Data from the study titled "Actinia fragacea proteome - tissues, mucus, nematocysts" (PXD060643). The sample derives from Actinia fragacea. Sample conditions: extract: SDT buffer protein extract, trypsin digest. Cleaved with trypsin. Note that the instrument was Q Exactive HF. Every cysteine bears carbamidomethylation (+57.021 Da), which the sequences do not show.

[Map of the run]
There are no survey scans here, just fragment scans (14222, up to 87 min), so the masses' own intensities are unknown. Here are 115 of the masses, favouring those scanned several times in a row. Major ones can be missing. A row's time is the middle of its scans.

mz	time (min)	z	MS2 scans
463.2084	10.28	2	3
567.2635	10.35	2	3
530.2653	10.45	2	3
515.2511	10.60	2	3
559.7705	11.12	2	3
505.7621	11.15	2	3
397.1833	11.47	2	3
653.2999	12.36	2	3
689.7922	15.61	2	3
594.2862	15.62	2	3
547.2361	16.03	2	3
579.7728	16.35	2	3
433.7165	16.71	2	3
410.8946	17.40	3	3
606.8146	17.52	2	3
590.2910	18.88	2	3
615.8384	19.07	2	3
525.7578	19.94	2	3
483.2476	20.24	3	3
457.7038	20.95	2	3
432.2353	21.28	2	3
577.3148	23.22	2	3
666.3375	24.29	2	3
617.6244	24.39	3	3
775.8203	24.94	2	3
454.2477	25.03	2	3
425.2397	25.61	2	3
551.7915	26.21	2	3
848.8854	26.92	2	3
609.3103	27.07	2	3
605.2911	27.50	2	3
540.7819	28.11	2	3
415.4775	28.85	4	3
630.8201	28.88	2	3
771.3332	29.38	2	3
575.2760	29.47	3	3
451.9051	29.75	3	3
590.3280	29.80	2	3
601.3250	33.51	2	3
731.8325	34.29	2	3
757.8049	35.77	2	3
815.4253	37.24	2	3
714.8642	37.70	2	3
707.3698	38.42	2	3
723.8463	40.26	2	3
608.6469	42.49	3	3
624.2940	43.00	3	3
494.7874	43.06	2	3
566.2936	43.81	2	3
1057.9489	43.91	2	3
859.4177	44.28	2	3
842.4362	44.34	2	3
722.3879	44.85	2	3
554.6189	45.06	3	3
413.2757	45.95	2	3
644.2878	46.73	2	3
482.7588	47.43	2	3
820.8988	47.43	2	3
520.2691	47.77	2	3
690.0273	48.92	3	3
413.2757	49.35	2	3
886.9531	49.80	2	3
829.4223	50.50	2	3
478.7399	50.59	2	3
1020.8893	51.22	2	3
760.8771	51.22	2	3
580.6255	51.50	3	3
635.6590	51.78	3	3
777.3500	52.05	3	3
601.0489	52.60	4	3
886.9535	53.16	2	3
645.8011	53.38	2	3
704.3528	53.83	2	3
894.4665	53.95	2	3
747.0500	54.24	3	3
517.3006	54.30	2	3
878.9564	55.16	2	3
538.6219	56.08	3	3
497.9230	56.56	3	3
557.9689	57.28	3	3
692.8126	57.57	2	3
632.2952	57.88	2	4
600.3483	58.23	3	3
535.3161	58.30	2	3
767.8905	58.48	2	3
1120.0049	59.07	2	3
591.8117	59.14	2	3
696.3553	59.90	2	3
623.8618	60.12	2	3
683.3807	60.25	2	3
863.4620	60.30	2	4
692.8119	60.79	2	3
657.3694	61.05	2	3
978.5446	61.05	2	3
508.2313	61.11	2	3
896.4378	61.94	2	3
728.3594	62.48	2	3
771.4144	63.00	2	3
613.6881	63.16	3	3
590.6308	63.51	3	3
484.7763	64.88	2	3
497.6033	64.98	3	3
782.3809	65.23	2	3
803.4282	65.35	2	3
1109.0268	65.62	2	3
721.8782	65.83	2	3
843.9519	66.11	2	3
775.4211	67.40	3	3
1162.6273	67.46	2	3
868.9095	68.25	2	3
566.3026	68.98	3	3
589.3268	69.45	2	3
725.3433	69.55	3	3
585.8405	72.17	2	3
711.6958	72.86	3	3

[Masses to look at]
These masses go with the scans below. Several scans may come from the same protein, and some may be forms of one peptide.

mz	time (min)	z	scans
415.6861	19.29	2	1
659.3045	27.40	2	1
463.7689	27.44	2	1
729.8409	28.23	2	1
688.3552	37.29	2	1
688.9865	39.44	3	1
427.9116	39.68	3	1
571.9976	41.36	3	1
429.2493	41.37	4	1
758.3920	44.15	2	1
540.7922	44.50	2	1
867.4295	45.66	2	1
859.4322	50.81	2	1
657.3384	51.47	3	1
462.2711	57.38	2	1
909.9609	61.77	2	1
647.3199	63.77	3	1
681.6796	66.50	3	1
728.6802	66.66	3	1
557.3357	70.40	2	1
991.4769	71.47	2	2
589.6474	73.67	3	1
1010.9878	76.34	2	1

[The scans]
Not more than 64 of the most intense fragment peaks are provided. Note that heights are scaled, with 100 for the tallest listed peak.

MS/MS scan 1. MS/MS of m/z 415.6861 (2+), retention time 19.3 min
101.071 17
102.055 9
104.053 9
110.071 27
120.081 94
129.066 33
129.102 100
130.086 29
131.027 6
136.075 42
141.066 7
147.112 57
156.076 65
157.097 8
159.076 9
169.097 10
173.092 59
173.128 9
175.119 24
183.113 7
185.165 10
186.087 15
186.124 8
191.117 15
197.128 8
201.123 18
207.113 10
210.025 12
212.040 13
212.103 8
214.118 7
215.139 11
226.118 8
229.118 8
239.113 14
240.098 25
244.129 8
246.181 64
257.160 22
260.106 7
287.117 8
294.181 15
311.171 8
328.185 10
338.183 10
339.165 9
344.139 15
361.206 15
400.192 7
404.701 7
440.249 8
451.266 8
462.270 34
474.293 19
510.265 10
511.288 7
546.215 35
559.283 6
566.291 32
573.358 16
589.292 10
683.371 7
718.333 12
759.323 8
What it could be: {"AGGVMAGMH": "confident, 99%"}
From: Aminopeptidase W07G4.4 (LOC116302420, A0A6P8IMG4, Actinia tenebrosa)
Fragment matches: {"y1 +H": 156.076, "y2 +M": 287.117, "y3 +G": 344.139, "y5 +MA": 546.215, "y8 +GGV": 759.323, "b2 +AG": 129.066, "b3 +G": 186.087, "a2": 101.071, "Imm-M": 104.053, "Imm-H": 110.071}

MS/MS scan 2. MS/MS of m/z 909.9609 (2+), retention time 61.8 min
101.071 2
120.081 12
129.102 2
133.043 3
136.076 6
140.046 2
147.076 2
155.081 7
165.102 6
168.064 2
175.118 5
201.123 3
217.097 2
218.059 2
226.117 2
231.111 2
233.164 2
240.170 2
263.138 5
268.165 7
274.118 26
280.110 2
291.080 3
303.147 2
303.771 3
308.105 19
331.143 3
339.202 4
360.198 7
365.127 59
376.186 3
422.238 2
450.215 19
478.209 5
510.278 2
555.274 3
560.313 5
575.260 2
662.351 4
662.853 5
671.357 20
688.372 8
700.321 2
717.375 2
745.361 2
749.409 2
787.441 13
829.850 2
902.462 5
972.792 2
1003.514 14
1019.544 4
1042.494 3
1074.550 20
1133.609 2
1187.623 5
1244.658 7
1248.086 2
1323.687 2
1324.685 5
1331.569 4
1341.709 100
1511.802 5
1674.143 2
What it could be: {"FCGLPGLATDVQTVANR": "confident, 99%"}
From: Proteasome subunit beta (LOC116295665, A0A6P8HVM2, Actinia tenebrosa)
Fragment matches: {"y1 +R": 175.118, "y3 +AN": 360.198, "y5 +TV": 560.313, "y6 +Q": 688.372, "y7 +V": 787.441, "y8 +D": 902.462, "y9 +T": 1003.514, "y10 +A": 1074.550, "y11 +L": 1187.623, "y12 +G": 1244.658, "y13 +P": 1341.709, "y13²⁺": 671.357, "y15 +GL": 1511.802, "b2 +FC": 308.105, "b3 +G": 365.127, "b4 +L": 478.209, "b5 +P": 575.260, "b7 +GL": 745.361, "y13-H2O": 1323.687, "y13-NH3": 1324.685, "y13-H2O²⁺": 662.351, "a2": 280.110, "a4": 450.215, "a7": 717.375, "int(PG)": 155.081, "int(TV)": 201.123, "int(CG)": 218.059, "int(GLP)": 268.165, "int(CGL)": 331.143, "int(PGLA)": 339.202, "int(PGLATD)": 555.274, "Imm-Q": 101.071, "Imm-F": 120.081, "Imm-C(cam)": 133.043, "y13-H2O²⁺ iso1": 662.853}

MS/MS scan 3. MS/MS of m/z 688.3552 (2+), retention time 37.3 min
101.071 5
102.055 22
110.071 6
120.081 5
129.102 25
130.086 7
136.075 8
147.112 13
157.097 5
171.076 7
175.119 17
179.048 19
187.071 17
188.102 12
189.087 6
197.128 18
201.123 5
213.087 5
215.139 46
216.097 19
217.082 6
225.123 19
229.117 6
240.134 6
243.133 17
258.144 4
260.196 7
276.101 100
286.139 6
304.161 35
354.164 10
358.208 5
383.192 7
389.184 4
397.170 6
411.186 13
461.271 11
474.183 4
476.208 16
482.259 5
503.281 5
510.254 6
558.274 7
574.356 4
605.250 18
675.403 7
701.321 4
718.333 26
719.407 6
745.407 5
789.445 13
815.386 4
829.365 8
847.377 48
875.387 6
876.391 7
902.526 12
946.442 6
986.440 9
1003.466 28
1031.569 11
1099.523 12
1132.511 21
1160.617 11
What it could be: {"NTEELNTLSNIK": "confident, 99%"}
From: Biogenesis of lysosome-related organelles complex 1 subunit 3 (LOC116298068, A0A6P8I359, Actinia tenebrosa)
Fragment matches: {"y1 +K": 147.112, "y2 +I": 260.196, "y4 +SN": 461.271, "y5 +L": 574.356, "y6 +T": 675.403, "y7 +N": 789.445, "y8 +L": 902.526, "y9 +E": 1031.569, "y10 +E": 1160.617, "b2 +NT": 216.097, "b4 +EE": 474.183, "y1-H2O": 129.102, "y1-NH3": 130.086, "a2": 188.102, "Imm-E": 102.055}
Further peaks fit a co-eluting peptide: ELEGVELEGDER (2+), giving y1 175.119, b2 243.133, y2 304.161, y4 476.208, y5 605.250, y6 718.333, y7 847.377, y8 946.442, y9 1003.466, y10 1132.511

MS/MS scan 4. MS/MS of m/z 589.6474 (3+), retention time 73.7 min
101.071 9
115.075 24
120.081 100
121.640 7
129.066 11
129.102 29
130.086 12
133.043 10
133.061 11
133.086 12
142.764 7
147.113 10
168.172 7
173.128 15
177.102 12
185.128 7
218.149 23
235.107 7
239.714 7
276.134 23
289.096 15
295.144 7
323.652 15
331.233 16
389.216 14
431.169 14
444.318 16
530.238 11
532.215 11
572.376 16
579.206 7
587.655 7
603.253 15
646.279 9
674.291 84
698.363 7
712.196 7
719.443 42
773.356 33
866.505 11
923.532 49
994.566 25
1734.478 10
What it could be: {"DKCGAAAVAGFFQILAK": "confident, 99%"}
From: Aminopeptidase W07G4.4 (LOC116302420, A0A6P8IMG4, Actinia tenebrosa)
Fragment matches: {"y1 +K": 147.113, "y2 +A": 218.149, "y3 +L": 331.233, "y4 +I": 444.318, "y5 +Q": 572.376, "y6 +F": 719.443, "y7 +F": 866.505, "y8 +G": 923.532, "y9 +A": 994.566, "b5": 532.215, "b6 +A": 603.253, "b7 +A": 674.291, "b8 +V": 773.356, "y1-H2O": 129.102, "y1-NH3": 130.086, "int(GA)": 129.066, "int(LA)": 185.128, "int(FQ)": 276.134, "int(CGA)": 289.096, "int(FF)": 295.144, "int(FQI)": 389.216, "Imm-Q": 101.071, "Imm-F": 120.081, "Imm-C(cam)": 133.043}

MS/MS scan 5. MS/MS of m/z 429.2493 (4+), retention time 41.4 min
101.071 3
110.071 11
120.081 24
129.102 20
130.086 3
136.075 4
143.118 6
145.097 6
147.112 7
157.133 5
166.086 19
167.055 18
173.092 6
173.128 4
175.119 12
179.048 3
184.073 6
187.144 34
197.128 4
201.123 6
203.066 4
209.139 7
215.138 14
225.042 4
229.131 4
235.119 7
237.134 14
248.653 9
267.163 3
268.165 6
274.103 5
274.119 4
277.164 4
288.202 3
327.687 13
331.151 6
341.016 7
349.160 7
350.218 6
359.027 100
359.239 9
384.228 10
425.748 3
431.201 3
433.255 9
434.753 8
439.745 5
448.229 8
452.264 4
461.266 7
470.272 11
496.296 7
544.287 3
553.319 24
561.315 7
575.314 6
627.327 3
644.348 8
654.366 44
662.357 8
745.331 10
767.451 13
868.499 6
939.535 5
What it could be: {"NPHVITIATLTGHAIR": "confident, 99%"}
From: Aminopeptidase W07G4.4 (LOC116302420, A0A6P8IMG4, Actinia tenebrosa)
Fragment matches: {"y1 +R": 175.119, "y2 +I": 288.202, "y3 +A": 359.239, "y4 +H": 496.296, "y4²⁺": 248.653, "y5 +G": 553.319, "y5²⁺": 277.164, "y6 +T": 654.366, "y6²⁺": 327.687, "y7 +L": 767.451, "y7²⁺": 384.228, "y8 +T": 868.499, "y8²⁺": 434.753, "y9 +A": 939.535, "y9²⁺": 470.272, "b3 +NPH": 349.160, "b4 +V": 448.229, "b5 +I": 561.315, "b6 +T": 662.357, "y8-H2O²⁺": 425.748, "y9-H2O²⁺": 461.266, "b3-H2O": 331.151, "b4-NH3": 431.201, "b5-NH3": 544.287, "b6-H2O": 644.348, "int(HVI)": 350.218, "Imm-H": 110.071}

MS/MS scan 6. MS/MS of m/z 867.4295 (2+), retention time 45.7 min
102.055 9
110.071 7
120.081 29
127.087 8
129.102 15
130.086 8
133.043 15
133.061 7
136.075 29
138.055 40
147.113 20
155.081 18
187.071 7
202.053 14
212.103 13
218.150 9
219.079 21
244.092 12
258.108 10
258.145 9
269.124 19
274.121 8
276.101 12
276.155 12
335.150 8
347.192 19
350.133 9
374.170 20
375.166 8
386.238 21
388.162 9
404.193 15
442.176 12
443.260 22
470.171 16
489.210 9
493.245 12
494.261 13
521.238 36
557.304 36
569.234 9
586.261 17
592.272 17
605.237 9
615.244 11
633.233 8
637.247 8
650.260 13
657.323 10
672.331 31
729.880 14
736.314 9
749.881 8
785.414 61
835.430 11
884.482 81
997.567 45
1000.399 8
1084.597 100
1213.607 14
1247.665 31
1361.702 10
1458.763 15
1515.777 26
What it could be: {"AM(ox)GPNYSIVLDNGPAAK": "confident, 99%"}
From: Aminopeptidase W07G4.4 (LOC116302420, A0A6P8IMG4, Actinia tenebrosa)
Fragment matches: {"y1 +K": 147.113, "y2 +A": 218.150, "y4 +PA": 386.238, "y5 +G": 443.260, "y6 +N": 557.304, "y7 +D": 672.331, "y8 +L": 785.414, "y9 +V": 884.482, "y10 +I": 997.567, "y11 +S": 1084.597, "y12 +Y": 1247.665, "y13 +N": 1361.702, "y14 +P": 1458.763, "y14²⁺": 729.880, "y15 +G": 1515.777, "b2 +AM(ox)": 219.079, "b3 +G": 276.101, "b6 +PNY": 650.260, "y1-H2O": 129.102, "y1-NH3": 130.086, "y15-NH3²⁺": 749.881, "b2-CH4SO": 155.081, "b3-CH4SO": 212.103, "b5-NH3": 470.171, "b6-CH4SO": 586.261, "b6-NH3": 633.233, "precursor-CH4SO²⁺": 835.430, "int(GPN)": 269.124, "int(PNY)": 375.166, "Imm-Y": 136.075}

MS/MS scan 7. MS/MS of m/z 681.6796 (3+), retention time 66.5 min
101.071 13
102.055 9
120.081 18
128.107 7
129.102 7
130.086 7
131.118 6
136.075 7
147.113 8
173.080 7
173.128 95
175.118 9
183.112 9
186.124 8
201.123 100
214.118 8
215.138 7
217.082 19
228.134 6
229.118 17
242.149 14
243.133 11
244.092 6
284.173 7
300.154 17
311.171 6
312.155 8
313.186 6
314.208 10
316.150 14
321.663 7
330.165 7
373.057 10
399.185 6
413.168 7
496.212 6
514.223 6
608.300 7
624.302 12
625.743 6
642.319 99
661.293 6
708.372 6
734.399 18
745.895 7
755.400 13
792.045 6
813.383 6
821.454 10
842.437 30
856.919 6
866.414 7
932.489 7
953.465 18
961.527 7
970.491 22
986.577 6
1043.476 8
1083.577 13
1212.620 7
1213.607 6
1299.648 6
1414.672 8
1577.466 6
What it could be: {"SLLSEVDSEIQSLPSSSHK": "confident, 99%"}
From: non-specific protein-tyrosine kinase (LOC116288444, A0A6P8HEN7, Actinia tenebrosa)
Fragment matches: {"y1 +K": 147.113, "y2 +H": 284.173, "y6": 642.319, "y6²⁺": 321.663, "y7 +L": 755.400, "y8 +S": 842.437, "y9 +Q": 970.491, "y10 +I": 1083.577, "y11 +E": 1212.620, "y12 +S": 1299.648, "y13 +D": 1414.672, "b2 +SL": 201.123, "b3 +L": 314.208, "y1-H2O": 129.102, "y1-NH3": 130.086, "y6-H2O": 624.302, "y9-NH3": 953.465, "b2-H2O": 183.112, "a2": 173.128, "int(EI-CO)": 215.138, "int(SE)": 217.082, "int(EV)": 229.118, "int(IQ)": 242.149, "int(EI)": 243.133, "int(LSE-H2O)": 312.155, "int(SEV)": 316.150, "int(LSE)": 330.165, "int(PSSSH)": 496.212, "Imm-Q": 101.071, "Imm-E": 102.055}

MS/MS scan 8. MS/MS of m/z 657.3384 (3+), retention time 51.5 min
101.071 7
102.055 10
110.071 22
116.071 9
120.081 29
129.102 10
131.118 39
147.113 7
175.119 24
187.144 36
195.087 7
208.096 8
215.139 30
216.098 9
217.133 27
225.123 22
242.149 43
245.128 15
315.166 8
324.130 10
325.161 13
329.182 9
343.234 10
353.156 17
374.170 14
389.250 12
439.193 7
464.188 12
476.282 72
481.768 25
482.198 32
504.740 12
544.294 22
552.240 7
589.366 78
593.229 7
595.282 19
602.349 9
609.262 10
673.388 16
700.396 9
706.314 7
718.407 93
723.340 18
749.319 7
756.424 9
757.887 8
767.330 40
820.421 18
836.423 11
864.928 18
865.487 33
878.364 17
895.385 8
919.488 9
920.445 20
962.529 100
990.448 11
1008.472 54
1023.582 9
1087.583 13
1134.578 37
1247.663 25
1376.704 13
What it could be: {"IQAAGH(ox)EIGDPFEISTIR": "tentative, 55%", "something else": "tentative, 45%"}
From: Aminopeptidase W07G4.4 (LOC116302420, A0A6P8IMG4, Actinia tenebrosa), if the peptide is right
Fragment matches: {"y1 +R": 175.119, "y3 +TI": 389.250, "y4 +S": 476.282, "y5 +I": 589.366, "y6 +E": 718.407, "y8 +PF": 962.529, "y8²⁺": 481.768, "y10 +GD": 1134.578, "y11 +I": 1247.663, "y12 +E": 1376.704, "y16²⁺": 864.928, "b2 +IQ": 242.149, "b7": 723.340, "b8 +I": 836.423, "b10 +GD": 1008.472, "b10²⁺": 504.740, "y6-H2O": 700.396, "y17-NH3²⁺": 920.445, "b2-NH3": 225.123, "b7-NH3": 706.314, "int(TI-CO)": 187.144, "int(TI)": 215.139, "int(PF-CO)": 217.133, "int(PF)": 245.128, "int(AAGH(ox))": 353.156, "int(PFE)": 374.170, "Imm-Q": 101.071, "Imm-E": 102.055, "Imm-H": 110.071, "Imm-F": 120.081}

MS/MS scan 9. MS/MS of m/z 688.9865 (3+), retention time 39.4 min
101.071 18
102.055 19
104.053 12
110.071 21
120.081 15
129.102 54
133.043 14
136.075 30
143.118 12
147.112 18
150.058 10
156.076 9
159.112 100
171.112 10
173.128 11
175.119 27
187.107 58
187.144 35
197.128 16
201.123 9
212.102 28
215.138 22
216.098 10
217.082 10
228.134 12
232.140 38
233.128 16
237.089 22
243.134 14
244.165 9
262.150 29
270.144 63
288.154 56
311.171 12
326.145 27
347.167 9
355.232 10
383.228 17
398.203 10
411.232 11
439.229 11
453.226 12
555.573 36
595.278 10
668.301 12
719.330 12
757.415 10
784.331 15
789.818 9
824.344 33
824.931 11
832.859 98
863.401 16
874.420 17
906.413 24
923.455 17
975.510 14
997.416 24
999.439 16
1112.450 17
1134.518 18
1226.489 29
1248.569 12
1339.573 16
What it could be: {"SVTLPNNLNDYDEDKDGR": "confident, 99%"}
From: Uncharacterized protein LOC116306956 (LOC116306956, A0A6P8J6W2, Actinia tenebrosa)
Fragment matches: {"y1 +R": 175.119, "y2 +G": 232.140, "y3 +D": 347.167, "y6 +EDK": 719.330, "y8 +YD": 997.416, "y9 +D": 1112.450, "y10 +N": 1226.489, "y11 +L": 1339.573, "y13²⁺ +NN": 784.331, "y14²⁺ +P": 832.859, "b2 +SV": 187.107, "b3 +T": 288.154, "y14-NH3²⁺": 824.344, "b3-H2O": 270.144, "b4-H2O": 383.228, "a2": 159.112, "int(VT-CO)": 173.128, "int(TL-CO)": 187.144, "int(TL-H2O)": 197.128, "int(VT)": 201.123, "int(PN)": 212.102, "int(TL)": 215.138, "int(NL)": 228.134, "int(PNN)": 326.145, "int(LPNN)": 439.229, "int(PNNLND)": 668.301, "Imm-E": 102.055, "Imm-Y": 136.075}

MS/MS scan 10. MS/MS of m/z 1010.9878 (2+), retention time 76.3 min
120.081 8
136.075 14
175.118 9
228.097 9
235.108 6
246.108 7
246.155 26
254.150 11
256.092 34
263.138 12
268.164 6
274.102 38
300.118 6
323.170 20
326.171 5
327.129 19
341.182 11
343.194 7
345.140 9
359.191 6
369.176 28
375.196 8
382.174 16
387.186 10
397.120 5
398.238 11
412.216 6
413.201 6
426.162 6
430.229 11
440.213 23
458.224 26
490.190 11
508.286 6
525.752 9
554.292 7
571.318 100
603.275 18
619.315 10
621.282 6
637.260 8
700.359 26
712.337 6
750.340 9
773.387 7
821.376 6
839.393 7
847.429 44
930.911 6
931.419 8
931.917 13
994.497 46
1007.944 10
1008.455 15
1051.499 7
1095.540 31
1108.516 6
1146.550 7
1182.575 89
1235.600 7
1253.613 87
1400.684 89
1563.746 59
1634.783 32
What it could be: {"DGTIAYFASTFFEPVEAR": "confident, 99%"}
From: Aminopeptidase (LOC116303099, A0A6P8IPN2, Actinia tenebrosa)
Fragment matches: {"y1 +R": 175.118, "y2 +A": 246.155, "y3 +E": 375.196, "y5 +PV": 571.318, "y6 +E": 700.359, "y7 +F": 847.429, "y8 +F": 994.497, "y9 +T": 1095.540, "y10 +S": 1182.575, "y11 +A": 1253.613, "y12 +F": 1400.684, "y13 +Y": 1563.746, "y14 +A": 1634.783, "b3 +DGT": 274.102, "b4 +I": 387.186, "b5 +A": 458.224, "b6 +Y": 621.282, "b8 +FA": 839.393, "y5-NH3": 554.292, "y11-H2O": 1235.600, "b3-H2O": 256.092, "b4-H2O": 369.176, "b5-H2O": 440.213, "b6-H2O": 603.275, "b7-H2O": 750.340, "b8-H2O": 821.376, "a3": 246.108, "a4": 359.191, "a5": 430.229, "int(AY)": 235.108, "int(EPV)": 326.171, "int(GTIA)": 343.194, "int(AYF)": 382.174, "Imm-F": 120.081, "Imm-Y": 136.075}

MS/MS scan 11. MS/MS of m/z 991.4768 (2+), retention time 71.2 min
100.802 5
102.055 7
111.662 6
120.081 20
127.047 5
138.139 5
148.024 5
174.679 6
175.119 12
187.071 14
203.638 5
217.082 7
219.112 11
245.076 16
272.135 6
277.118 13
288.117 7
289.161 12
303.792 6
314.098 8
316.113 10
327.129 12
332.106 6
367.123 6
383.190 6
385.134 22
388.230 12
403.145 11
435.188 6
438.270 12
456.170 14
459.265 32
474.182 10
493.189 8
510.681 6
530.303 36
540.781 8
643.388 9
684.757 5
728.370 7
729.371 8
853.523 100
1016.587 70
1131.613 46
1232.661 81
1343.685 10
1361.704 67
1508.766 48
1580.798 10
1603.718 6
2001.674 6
What it could be: {"ADESAFETDYPLLAAVNR": "confident, 99%"}
From: Aminopeptidase W07G4.4 (LOC116302420, A0A6P8IMG4, Actinia tenebrosa)
Fragment matches: {"y1 +R": 175.119, "y2 +N": 289.161, "y3 +V": 388.230, "y4 +A": 459.265, "y5 +A": 530.303, "y6 +L": 643.388, "y8 +PL": 853.523, "y9 +Y": 1016.587, "y10 +D": 1131.613, "y11 +T": 1232.661, "y12 +E": 1361.704, "y13 +F": 1508.766, "b2 +AD": 187.071, "b3 +E": 316.113, "b4 +S": 403.145, "b5 +A": 474.182, "y2-NH3": 272.135, "y12-H2O": 1343.685, "b4-H2O": 385.134, "b5-H2O": 456.170, "a3": 288.117, "int(ES)": 217.082, "int(AF)": 219.112, "int(DE)": 245.076, "int(FE)": 277.118, "int(DES-H2O)": 314.098, "int(DES)": 332.106, "int(ESAF)": 435.188, "int(FETD)": 493.189, "Imm-E": 102.055, "Imm-F": 120.081}

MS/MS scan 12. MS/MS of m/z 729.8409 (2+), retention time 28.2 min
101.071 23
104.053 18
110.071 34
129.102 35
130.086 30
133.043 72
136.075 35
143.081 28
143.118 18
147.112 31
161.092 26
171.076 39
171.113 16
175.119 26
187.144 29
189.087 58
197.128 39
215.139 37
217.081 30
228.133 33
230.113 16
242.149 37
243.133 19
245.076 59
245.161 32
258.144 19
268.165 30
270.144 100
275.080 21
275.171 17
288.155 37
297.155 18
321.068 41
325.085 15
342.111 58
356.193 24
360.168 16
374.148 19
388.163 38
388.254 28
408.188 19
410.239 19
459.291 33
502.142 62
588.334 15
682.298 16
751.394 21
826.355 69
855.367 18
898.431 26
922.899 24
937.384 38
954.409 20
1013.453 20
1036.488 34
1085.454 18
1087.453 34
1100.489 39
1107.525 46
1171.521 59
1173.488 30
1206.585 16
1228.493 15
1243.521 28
What it could be: {"STVASDM(ox)YEALQK": "confident, 99%"}
From: Aminopeptidase (LOC116303099, A0A6P8IPN2, Actinia tenebrosa)
Fragment matches: {"y1 +K": 147.112, "y2 +Q": 275.171, "y3 +L": 388.254, "y4 +A": 459.291, "y5 +E": 588.334, "y6 +Y": 751.394, "y7 +M(ox)": 898.431, "y8 +D": 1013.453, "y9 +S": 1100.489, "y10 +A": 1171.521, "b2 +ST": 189.087, "b3 +V": 288.155, "y1-H2O": 129.102, "y1-NH3": 130.086, "y2-NH3": 258.144, "y9-CH4SO": 1036.488, "y10-CH4SO": 1107.525, "b2-H2O": 171.076, "b3-H2O": 270.144, "a2": 161.092, "Imm-Q": 101.071, "Imm-M": 104.053, "Imm-Y": 136.075}

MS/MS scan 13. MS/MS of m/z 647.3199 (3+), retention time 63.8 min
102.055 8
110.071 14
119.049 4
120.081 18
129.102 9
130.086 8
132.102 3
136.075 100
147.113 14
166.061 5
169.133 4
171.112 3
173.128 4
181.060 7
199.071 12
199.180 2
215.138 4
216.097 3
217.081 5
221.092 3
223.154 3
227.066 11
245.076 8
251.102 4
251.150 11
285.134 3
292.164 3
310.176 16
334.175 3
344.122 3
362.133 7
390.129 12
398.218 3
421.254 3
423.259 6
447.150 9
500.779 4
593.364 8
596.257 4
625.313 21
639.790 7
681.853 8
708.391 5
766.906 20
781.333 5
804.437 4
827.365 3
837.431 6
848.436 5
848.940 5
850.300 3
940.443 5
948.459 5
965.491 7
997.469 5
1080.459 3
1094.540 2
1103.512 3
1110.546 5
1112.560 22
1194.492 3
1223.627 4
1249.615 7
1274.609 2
What it could be: {"EDYGLIHFQEDGLLYK": "confident, 99%"}
From: Aminopeptidase (LOC116303099, A0A6P8IPN2, Actinia tenebrosa)
Fragment matches: {"y1 +K": 147.113, "y2 +Y": 310.176, "y3 +L": 423.259, "y5 +GL": 593.364, "y6 +D": 708.391, "y7 +E": 837.431, "y8 +Q": 965.491, "y9 +F": 1112.560, "y10 +H": 1249.615, "y10²⁺": 625.313, "y11²⁺ +I": 681.853, "y13²⁺ +GL": 766.906, "y14²⁺ +Y": 848.436, "b2 +ED": 245.076, "b9": 1103.512, "y1-H2O": 129.102, "y1-NH3": 130.086, "y2-H2O": 292.164, "y8-NH3": 948.459, "y9-H2O": 1094.540, "b2-H2O": 227.066, "b3-H2O": 390.129, "b4-H2O": 447.150, "a1": 102.055, "a2": 217.081, "int(GL)": 171.112, "int(YG)": 221.092, "int(IH-CO)": 223.154, "int(IH)": 251.150, "int(HF)": 285.134, "int(YGL)": 334.175, "int(IHF)": 398.218, "int(GLIH)": 421.254, "Imm-H": 110.071, "Imm-F": 120.081, "Imm-Y": 136.075, "y14²⁺ iso1": 848.940}

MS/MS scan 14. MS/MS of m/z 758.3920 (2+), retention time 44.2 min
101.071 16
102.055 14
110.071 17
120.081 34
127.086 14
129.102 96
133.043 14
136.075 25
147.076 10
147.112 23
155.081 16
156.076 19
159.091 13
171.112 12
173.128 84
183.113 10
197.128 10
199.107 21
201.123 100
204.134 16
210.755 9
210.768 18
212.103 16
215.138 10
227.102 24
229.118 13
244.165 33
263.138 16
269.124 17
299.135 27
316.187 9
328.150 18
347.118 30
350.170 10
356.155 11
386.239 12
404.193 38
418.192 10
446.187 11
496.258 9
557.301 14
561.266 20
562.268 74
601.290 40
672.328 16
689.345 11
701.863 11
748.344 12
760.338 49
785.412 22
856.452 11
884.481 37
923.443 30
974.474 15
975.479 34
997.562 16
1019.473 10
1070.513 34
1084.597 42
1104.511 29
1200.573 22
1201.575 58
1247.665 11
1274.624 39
Against scan 6, this peptide measures about 218.07 Da lighter. Recurring here: scan 6's y4, y6, y7, y8, y9, y10, y11 and y12.
What it could be: {"GPNYSIVLDNGPAAK": "confident, 99%"}
From: Aminopeptidase W07G4.4 (LOC116302420, A0A6P8IMG4, Actinia tenebrosa)
Fragment matches: {"y1 +K": 147.112, "y4 +PAA": 386.239, "y6 +NG": 557.301, "y7 +D": 672.328, "y8 +L": 785.412, "y9 +V": 884.481, "y10 +I": 997.562, "y11 +S": 1084.597, "y12 +Y": 1247.665, "b2 +GP": 155.081, "b3 +N": 269.124, "y1-H2O": 129.102, "y2-NH3": 201.123, "a2": 127.086, "Imm-Y": 136.075}

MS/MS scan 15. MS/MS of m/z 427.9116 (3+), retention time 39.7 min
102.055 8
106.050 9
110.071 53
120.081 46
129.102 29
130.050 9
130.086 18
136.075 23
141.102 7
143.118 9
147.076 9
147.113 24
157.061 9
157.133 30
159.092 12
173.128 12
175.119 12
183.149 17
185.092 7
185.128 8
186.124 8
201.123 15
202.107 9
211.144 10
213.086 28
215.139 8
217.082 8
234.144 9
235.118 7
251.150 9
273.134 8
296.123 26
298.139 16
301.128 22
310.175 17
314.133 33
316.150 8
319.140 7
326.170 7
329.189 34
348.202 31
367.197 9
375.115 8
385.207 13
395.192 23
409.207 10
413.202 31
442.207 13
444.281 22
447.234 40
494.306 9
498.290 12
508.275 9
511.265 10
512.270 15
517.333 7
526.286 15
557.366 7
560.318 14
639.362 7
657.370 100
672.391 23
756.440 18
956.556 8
What it could be: {"LPDTVVPLHYK": "confident, 99%"}
From: Aminopeptidase (LOC116303099, A0A6P8IPN2, Actinia tenebrosa)
Fragment matches: {"y1 +K": 147.113, "y2 +Y": 310.175, "y3 +H": 447.234, "y4 +L": 560.318, "y5 +P": 657.370, "y5²⁺": 329.189, "y6 +V": 756.440, "y8 +TV": 956.556, "b2 +LP": 211.144, "b3 +D": 326.170, "b5 +TV": 526.286, "y1-H2O": 129.102, "y1-NH3": 130.086, "y2-NH3²⁺": 147.076, "b4-H2O": 409.207, "b5-H2O": 508.275, "a2": 183.149, "a5": 498.290, "int(PDT-H2O)": 296.123, "int(DTV-H2O)": 298.139, "int(PDT)": 314.133, "int(DTV)": 316.150, "int(PLH)": 348.202, "int(PDTV)": 413.202, "int(PLHY)": 511.265, "int(PDTVV)": 512.270, "Imm-H": 110.071, "Imm-Y": 136.075}

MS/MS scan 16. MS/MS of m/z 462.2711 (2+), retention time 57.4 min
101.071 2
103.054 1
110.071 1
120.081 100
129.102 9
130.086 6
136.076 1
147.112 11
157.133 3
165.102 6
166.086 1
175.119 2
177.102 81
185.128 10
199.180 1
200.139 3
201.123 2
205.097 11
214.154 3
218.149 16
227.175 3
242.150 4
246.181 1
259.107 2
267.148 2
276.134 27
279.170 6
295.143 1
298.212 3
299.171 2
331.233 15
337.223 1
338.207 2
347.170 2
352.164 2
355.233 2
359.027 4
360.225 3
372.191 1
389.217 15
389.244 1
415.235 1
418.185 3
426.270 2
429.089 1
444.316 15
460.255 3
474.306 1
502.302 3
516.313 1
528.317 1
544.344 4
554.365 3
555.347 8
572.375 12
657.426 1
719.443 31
Compared with scan 4, this peptide measures about 843.39 Da lighter. The peaks in common include scan 4's y1, y2, y3, y4, y5 and y6.
What it could be: {"GFFQILAK": "confident, 99%"}
From: Aminopeptidase W07G4.4 (LOC116302420, A0A6P8IMG4, Actinia tenebrosa)
Fragment matches: {"y1 +K": 147.112, "y2 +A": 218.149, "y3 +L": 331.233, "y4 +I": 444.316, "y5 +Q": 572.375, "y6 +F": 719.443, "y6²⁺": 360.225, "b2 +GF": 205.097, "b3 +F": 352.164, "y1-H2O": 129.102, "y1-NH3": 130.086, "y2-H2O": 200.139, "y2-NH3": 201.123, "y5-NH3": 555.347, "a2": 177.102, "int(LA-CO)": 157.133, "int(LA)": 185.128, "int(IL-CO)": 199.180, "int(QI-CO)": 214.154, "int(IL)": 227.175, "int(QI)": 242.150, "int(FF-CO)": 267.148, "int(FQ)": 276.134, "int(FF)": 295.143, "int(ILA)": 298.212, "int(QIL)": 355.233, "int(FQI)": 389.217, "int(QILA)": 426.270, "int(FQIL)": 502.302, "Imm-Q": 101.071, "Imm-F": 120.081}

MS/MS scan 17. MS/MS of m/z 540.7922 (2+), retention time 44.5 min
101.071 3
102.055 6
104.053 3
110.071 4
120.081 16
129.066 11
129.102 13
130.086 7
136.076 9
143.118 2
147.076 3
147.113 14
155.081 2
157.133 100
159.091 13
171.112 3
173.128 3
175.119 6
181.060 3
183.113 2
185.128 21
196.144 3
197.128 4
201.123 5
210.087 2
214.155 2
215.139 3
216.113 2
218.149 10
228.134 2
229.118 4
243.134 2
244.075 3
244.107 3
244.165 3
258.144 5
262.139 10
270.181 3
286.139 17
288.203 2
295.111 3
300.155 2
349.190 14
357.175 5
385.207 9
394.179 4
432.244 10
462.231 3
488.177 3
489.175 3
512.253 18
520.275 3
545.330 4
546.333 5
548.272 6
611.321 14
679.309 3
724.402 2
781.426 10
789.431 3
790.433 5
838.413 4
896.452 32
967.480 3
What it could be: {"AIDGIVYMAK": "confident, 99%"}
From: a variant or close relative of Collagen triple helix repeat-containing protein 1-like (LOC116288193, A0A6P8H5V9, Actinia tenebrosa)
Fragment matches: {"y1 +K": 147.113, "y2 +A": 218.149, "y3 +M": 349.190, "y4 +Y": 512.253, "y5 +V": 611.321, "y6 +I": 724.402, "y7 +G": 781.426, "y8 +D": 896.452, "b2 +AI": 185.128, "b3 +D": 300.155, "b4 +G": 357.175, "y1-H2O": 129.102, "y1-NH3": 130.086, "y2-NH3": 201.123, "a2": 157.133, "int(GI-CO)": 143.118, "int(GI)": 171.112, "int(ID)": 229.118, "int(GIV)": 270.181, "int(IDG)": 286.139, "int(YM)": 295.111, "int(DGIV)": 385.207, "int(VYM)": 394.179, "Imm-M": 104.053, "Imm-Y": 136.076}

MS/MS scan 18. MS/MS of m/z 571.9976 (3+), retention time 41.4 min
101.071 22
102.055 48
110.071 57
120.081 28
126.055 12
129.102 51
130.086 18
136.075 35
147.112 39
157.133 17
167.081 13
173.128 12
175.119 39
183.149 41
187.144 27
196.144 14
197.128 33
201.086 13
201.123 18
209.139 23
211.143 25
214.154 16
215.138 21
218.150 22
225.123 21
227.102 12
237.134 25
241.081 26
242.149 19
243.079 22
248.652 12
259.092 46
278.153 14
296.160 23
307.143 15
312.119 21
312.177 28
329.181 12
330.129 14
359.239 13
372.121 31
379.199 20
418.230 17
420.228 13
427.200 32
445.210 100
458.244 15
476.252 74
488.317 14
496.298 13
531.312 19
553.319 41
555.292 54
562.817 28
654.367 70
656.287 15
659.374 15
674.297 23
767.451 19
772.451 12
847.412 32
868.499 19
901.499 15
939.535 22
Same neutral mass as scan 5, in a different charge state and at about the same time. Recurring here: scan 5's y3, y4, y4²⁺, y5, y6, y7, y8 and y9.
What it could be: {"NPHVITIATLTGHAIR": "confident, 99%"}
From: Aminopeptidase W07G4.4 (LOC116302420, A0A6P8IMG4, Actinia tenebrosa)
Fragment matches: {"y1 +R": 175.119, "y3 +AI": 359.239, "y4 +H": 496.298, "y4²⁺": 248.652, "y5 +G": 553.319, "y6 +T": 654.367, "y7 +L": 767.451, "y8 +T": 868.499, "y9 +A": 939.535, "Imm-H": 110.071}

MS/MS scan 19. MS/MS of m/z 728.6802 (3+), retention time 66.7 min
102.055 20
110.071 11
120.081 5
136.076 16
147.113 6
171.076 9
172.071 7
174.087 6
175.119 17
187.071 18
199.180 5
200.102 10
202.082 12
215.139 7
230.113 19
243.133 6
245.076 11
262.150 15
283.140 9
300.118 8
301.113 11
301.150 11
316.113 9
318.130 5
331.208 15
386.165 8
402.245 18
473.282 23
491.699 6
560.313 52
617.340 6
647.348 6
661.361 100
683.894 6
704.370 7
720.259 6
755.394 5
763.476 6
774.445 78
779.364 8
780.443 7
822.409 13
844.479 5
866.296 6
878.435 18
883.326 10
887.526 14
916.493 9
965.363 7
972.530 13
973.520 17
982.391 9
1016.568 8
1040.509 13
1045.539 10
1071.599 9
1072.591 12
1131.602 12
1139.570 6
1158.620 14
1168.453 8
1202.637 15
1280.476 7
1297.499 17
What it could be: {"NSVGSDCYVADEIITSAAGVR": "confident, 99%"}
From: Aminopeptidase W07G4.4 (LOC116302420, A0A6P8IMG4, Actinia tenebrosa)
Fragment matches: {"y1 +R": 175.119, "y3 +GV": 331.208, "y4 +A": 402.245, "y5 +A": 473.282, "y6 +S": 560.313, "y7 +T": 661.361, "y8 +I": 774.445, "y9 +I": 887.526, "y10 +E": 1016.568, "y11 +D": 1131.602, "y12 +A": 1202.637, "b2 +NS": 202.082, "b3 +V": 301.150, "b7": 720.259, "b8 +Y": 883.326, "b9 +V": 982.391, "b11 +AD": 1168.453, "b12 +E": 1297.499, "b3-H2O": 283.140, "b8-NH3": 866.296, "b9-NH3": 965.363, "b12-NH3": 1280.476, "a2": 174.087, "int(AD)": 187.071, "int(AAG)": 200.102, "int(IT)": 215.139, "int(SAA)": 230.113, "int(EI)": 243.133, "int(DE)": 245.076, "int(ADE)": 316.113, "Imm-E": 102.055, "Imm-Y": 136.076}

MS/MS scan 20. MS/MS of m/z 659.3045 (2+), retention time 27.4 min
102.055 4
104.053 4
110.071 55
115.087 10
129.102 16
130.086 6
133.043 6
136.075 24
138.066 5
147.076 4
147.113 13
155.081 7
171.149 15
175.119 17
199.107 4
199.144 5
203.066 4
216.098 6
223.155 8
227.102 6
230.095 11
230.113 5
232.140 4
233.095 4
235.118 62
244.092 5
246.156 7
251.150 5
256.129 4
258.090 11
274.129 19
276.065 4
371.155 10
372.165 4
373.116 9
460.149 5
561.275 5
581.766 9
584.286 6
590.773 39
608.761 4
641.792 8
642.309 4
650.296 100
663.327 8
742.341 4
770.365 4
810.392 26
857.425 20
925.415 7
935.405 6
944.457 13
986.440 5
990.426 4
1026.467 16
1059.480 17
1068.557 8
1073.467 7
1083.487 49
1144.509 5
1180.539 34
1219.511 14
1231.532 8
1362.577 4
What it could be: {"HPGTDFSCLAGR": "confident, 99%"}
From: Collagen triple helix repeat-containing protein 1-like (LOC116288193, A0A6P8H5V9, Actinia tenebrosa)
Fragment matches: {"y1 +R": 175.119, "y2 +G": 232.140, "y6": 663.327, "y7 +F": 810.392, "y8 +D": 925.415, "y9 +T": 1026.467, "y10 +G": 1083.487, "y11 +P": 1180.539, "y11²⁺": 590.773, "b2 +HP": 235.118, "y11-H2O²⁺": 581.766, "b3-H2O": 274.129, "precursor-H2O²⁺": 650.296, "int(PG)": 155.081, "int(PGT)": 256.129, "int(PGTD)": 371.155, "Imm-H": 110.071, "Imm-C(cam)": 133.043}

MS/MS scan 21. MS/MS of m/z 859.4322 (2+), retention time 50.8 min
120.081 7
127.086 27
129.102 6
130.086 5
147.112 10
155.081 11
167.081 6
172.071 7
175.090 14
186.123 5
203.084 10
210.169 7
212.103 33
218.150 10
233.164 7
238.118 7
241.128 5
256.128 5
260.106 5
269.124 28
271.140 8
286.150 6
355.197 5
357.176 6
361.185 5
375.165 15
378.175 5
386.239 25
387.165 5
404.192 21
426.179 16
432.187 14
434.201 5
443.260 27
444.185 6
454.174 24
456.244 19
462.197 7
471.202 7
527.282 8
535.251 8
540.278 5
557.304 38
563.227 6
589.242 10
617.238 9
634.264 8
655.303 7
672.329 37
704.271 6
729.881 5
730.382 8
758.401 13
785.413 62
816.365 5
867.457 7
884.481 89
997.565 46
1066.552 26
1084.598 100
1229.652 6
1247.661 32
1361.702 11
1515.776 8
Compared with scan 6, the neutral mass is about 15.99 Da lighter. Shared peaks include scan 6's y8, y9, y10, y11, y12, y13, y14²⁺ and y15. Shifted by that mass: scan 6's b2 to 203.084, b3 to 260.106, b6 to 634.264.
What it could be: {"AMGPNYSIVLDNGPAAK": "confident, 99%"}
From: Aminopeptidase W07G4.4 (LOC116302420, A0A6P8IMG4, Actinia tenebrosa)
Fragment matches: {"y1 +K": 147.112, "y2 +A": 218.150, "y4 +PA": 386.239, "y5 +G": 443.260, "y6 +N": 557.304, "y7 +D": 672.329, "y8 +L": 785.413, "y9 +V": 884.481, "y10 +I": 997.565, "y11 +S": 1084.598, "y12 +Y": 1247.661, "y13 +N": 1361.702, "y14²⁺ +P": 729.881, "y15 +G": 1515.776, "b2 +AM": 203.084, "b3 +G": 260.106, "b5 +PN": 471.202, "b6 +Y": 634.264, "y1-H2O": 129.102, "y1-NH3": 130.086, "y6-NH3": 540.278, "y7-NH3": 655.303, "y9-NH3": 867.457, "y12-H2O": 1229.652, "b5-NH3": 454.174, "b6-NH3": 617.238, "b7-NH3": 704.271, "b8-H2O": 816.365, "a2": 175.090, "int(GP-CO)": 127.086, "int(GP)": 155.081, "int(NG)": 172.071, "int(PN)": 212.103, "int(GPN)": 269.124, "int(PNY)": 375.165, "int(GPNY)": 432.187, "int(PNYS)": 462.197, "y14²⁺ iso1": 730.382}

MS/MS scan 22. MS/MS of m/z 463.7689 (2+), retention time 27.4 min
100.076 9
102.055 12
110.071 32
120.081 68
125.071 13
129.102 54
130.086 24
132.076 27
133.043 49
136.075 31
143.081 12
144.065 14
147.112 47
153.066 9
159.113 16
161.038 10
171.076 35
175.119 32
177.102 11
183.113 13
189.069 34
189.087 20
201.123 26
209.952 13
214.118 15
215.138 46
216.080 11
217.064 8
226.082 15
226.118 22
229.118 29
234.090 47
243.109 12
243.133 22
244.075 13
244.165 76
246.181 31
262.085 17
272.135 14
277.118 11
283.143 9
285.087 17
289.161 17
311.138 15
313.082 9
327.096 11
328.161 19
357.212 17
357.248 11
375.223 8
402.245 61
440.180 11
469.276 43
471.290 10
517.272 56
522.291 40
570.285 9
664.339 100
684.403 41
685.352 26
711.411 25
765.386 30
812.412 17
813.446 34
What it could be: {"IENVNLPK": "confident, 99%"}
From: Protein ERGIC-53-like (LOC116302416, A0A6P8ILB3, Actinia tenebrosa)
Fragment matches: {"y1 +K": 147.112, "y2 +P": 244.165, "y3 +L": 357.248, "y4 +N": 471.290, "y6 +NV": 684.403, "y7 +E": 813.446, "b2 +IE": 243.133, "b5 +NVN": 570.285, "y1-H2O": 129.102, "y1-NH3": 130.086, "a2": 215.138, "Imm-E": 102.055}

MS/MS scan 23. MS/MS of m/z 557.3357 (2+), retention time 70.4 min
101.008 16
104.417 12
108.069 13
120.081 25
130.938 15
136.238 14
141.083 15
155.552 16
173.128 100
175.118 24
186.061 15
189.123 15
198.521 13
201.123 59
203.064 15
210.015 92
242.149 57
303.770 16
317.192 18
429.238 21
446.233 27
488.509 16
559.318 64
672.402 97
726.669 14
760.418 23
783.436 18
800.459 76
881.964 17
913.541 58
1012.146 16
What it could be: {"SLLQLLEAAR": "confident, 99%"}
From: Tripartite motif-containing protein 2-like (LOC116298503, A0A6P8I697, Actinia tenebrosa)
Fragment matches: {"y1 +R": 175.118, "y3 +AA": 317.192, "y4 +E": 446.233, "y5 +L": 559.318, "y6 +L": 672.402, "y7 +Q": 800.459, "y8 +L": 913.541, "b2 +SL": 201.123, "y7-NH3": 783.436, "a2": 173.128, "int(LQ)": 242.149}

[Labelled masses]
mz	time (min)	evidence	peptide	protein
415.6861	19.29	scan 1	AGGVMAGMH	Aminopeptidase W07G4.4 (A0A6P8IMG4)
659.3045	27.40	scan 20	HPGTDFSCLAGR	Collagen triple helix repeat-containing protein 1-like (A0A6P8H5V9)
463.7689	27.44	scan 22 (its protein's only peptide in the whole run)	IENVNLPK	Protein ERGIC-53-like (A0A6P8ILB3) (rests on one peptide)
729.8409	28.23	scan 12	STVASDM(ox)YEALQK	Aminopeptidase (A0A6P8IPN2)
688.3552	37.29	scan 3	NTEELNTLSNIK	Biogenesis of lysosome-related organelles complex 1 subunit 3 (A0A6P8I359)
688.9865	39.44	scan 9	SVTLPNNLNDYDEDKDGR	Uncharacterized protein LOC116306956 (A0A6P8J6W2)
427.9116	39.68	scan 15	LPDTVVPLHYK	Aminopeptidase (A0A6P8IPN2)
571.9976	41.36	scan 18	NPHVITIATLTGHAIR	Aminopeptidase W07G4.4 (A0A6P8IMG4)
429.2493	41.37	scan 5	NPHVITIATLTGHAIR	Aminopeptidase W07G4.4 (A0A6P8IMG4)
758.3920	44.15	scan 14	GPNYSIVLDNGPAAK	Aminopeptidase W07G4.4 (A0A6P8IMG4)
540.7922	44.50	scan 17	AIDGIVYMAK	a variant or close relative of Collagen triple helix repeat-containing protein 1-like (A0A6P8H5V9)
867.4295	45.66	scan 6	AM(ox)GPNYSIVLDNGPAAK	Aminopeptidase W07G4.4 (A0A6P8IMG4)
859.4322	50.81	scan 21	AMGPNYSIVLDNGPAAK	Aminopeptidase W07G4.4 (A0A6P8IMG4)
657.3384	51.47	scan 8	IQAAGH(ox)EIGDPFEISTIR (uncertain)	Aminopeptidase W07G4.4 (A0A6P8IMG4), if the peptide is right
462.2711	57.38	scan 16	GFFQILAK	Aminopeptidase W07G4.4 (A0A6P8IMG4)
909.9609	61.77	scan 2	FCGLPGLATDVQTVANR	Proteasome subunit beta (A0A6P8HVM2)
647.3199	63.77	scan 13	EDYGLIHFQEDGLLYK	Aminopeptidase (A0A6P8IPN2)
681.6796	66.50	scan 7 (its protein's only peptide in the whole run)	SLLSEVDSEIQSLPSSSHK	non-specific protein-tyrosine kinase (A0A6P8HEN7) (rests on one peptide)
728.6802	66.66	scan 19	NSVGSDCYVADEIITSAAGVR	Aminopeptidase W07G4.4 (A0A6P8IMG4)
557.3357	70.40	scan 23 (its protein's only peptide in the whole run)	SLLQLLEAAR	Tripartite motif-containing protein 2-like (A0A6P8I697) (rests on one peptide)
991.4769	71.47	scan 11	ADESAFETDYPLLAAVNR	Aminopeptidase W07G4.4 (A0A6P8IMG4)
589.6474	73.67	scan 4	DKCGAAAVAGFFQILAK	Aminopeptidase W07G4.4 (A0A6P8IMG4)
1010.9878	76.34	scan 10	DGTIAYFASTFFEPVEAR	Aminopeptidase (A0A6P8IPN2)

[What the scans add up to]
- Scans 1, 4, 5, 6, 11, 14, 16, 18, 19 and 21: 8 peptides of Aminopeptidase W07G4.4 (LOC116302420, A0A6P8IMG4, Actinia tenebrosa). These scans cover residues 213-230, 275-283, 285-301, 318-338 and 368-400 of its 514 residues. Scan 8 may belong here too.
- Scans 10, 12, 13 and 15: 4 peptides of Aminopeptidase (LOC116303099, A0A6P8IPN2, Actinia tenebrosa). These scans cover residues 104-114, 215-232, 363-378 and 518-530 of its 778 residues.
- Scans 17 and 20: 2 peptides of Collagen triple helix repeat-containing protein 1-like (LOC116288193, A0A6P8H5V9, Actinia tenebrosa) or of its close relatives.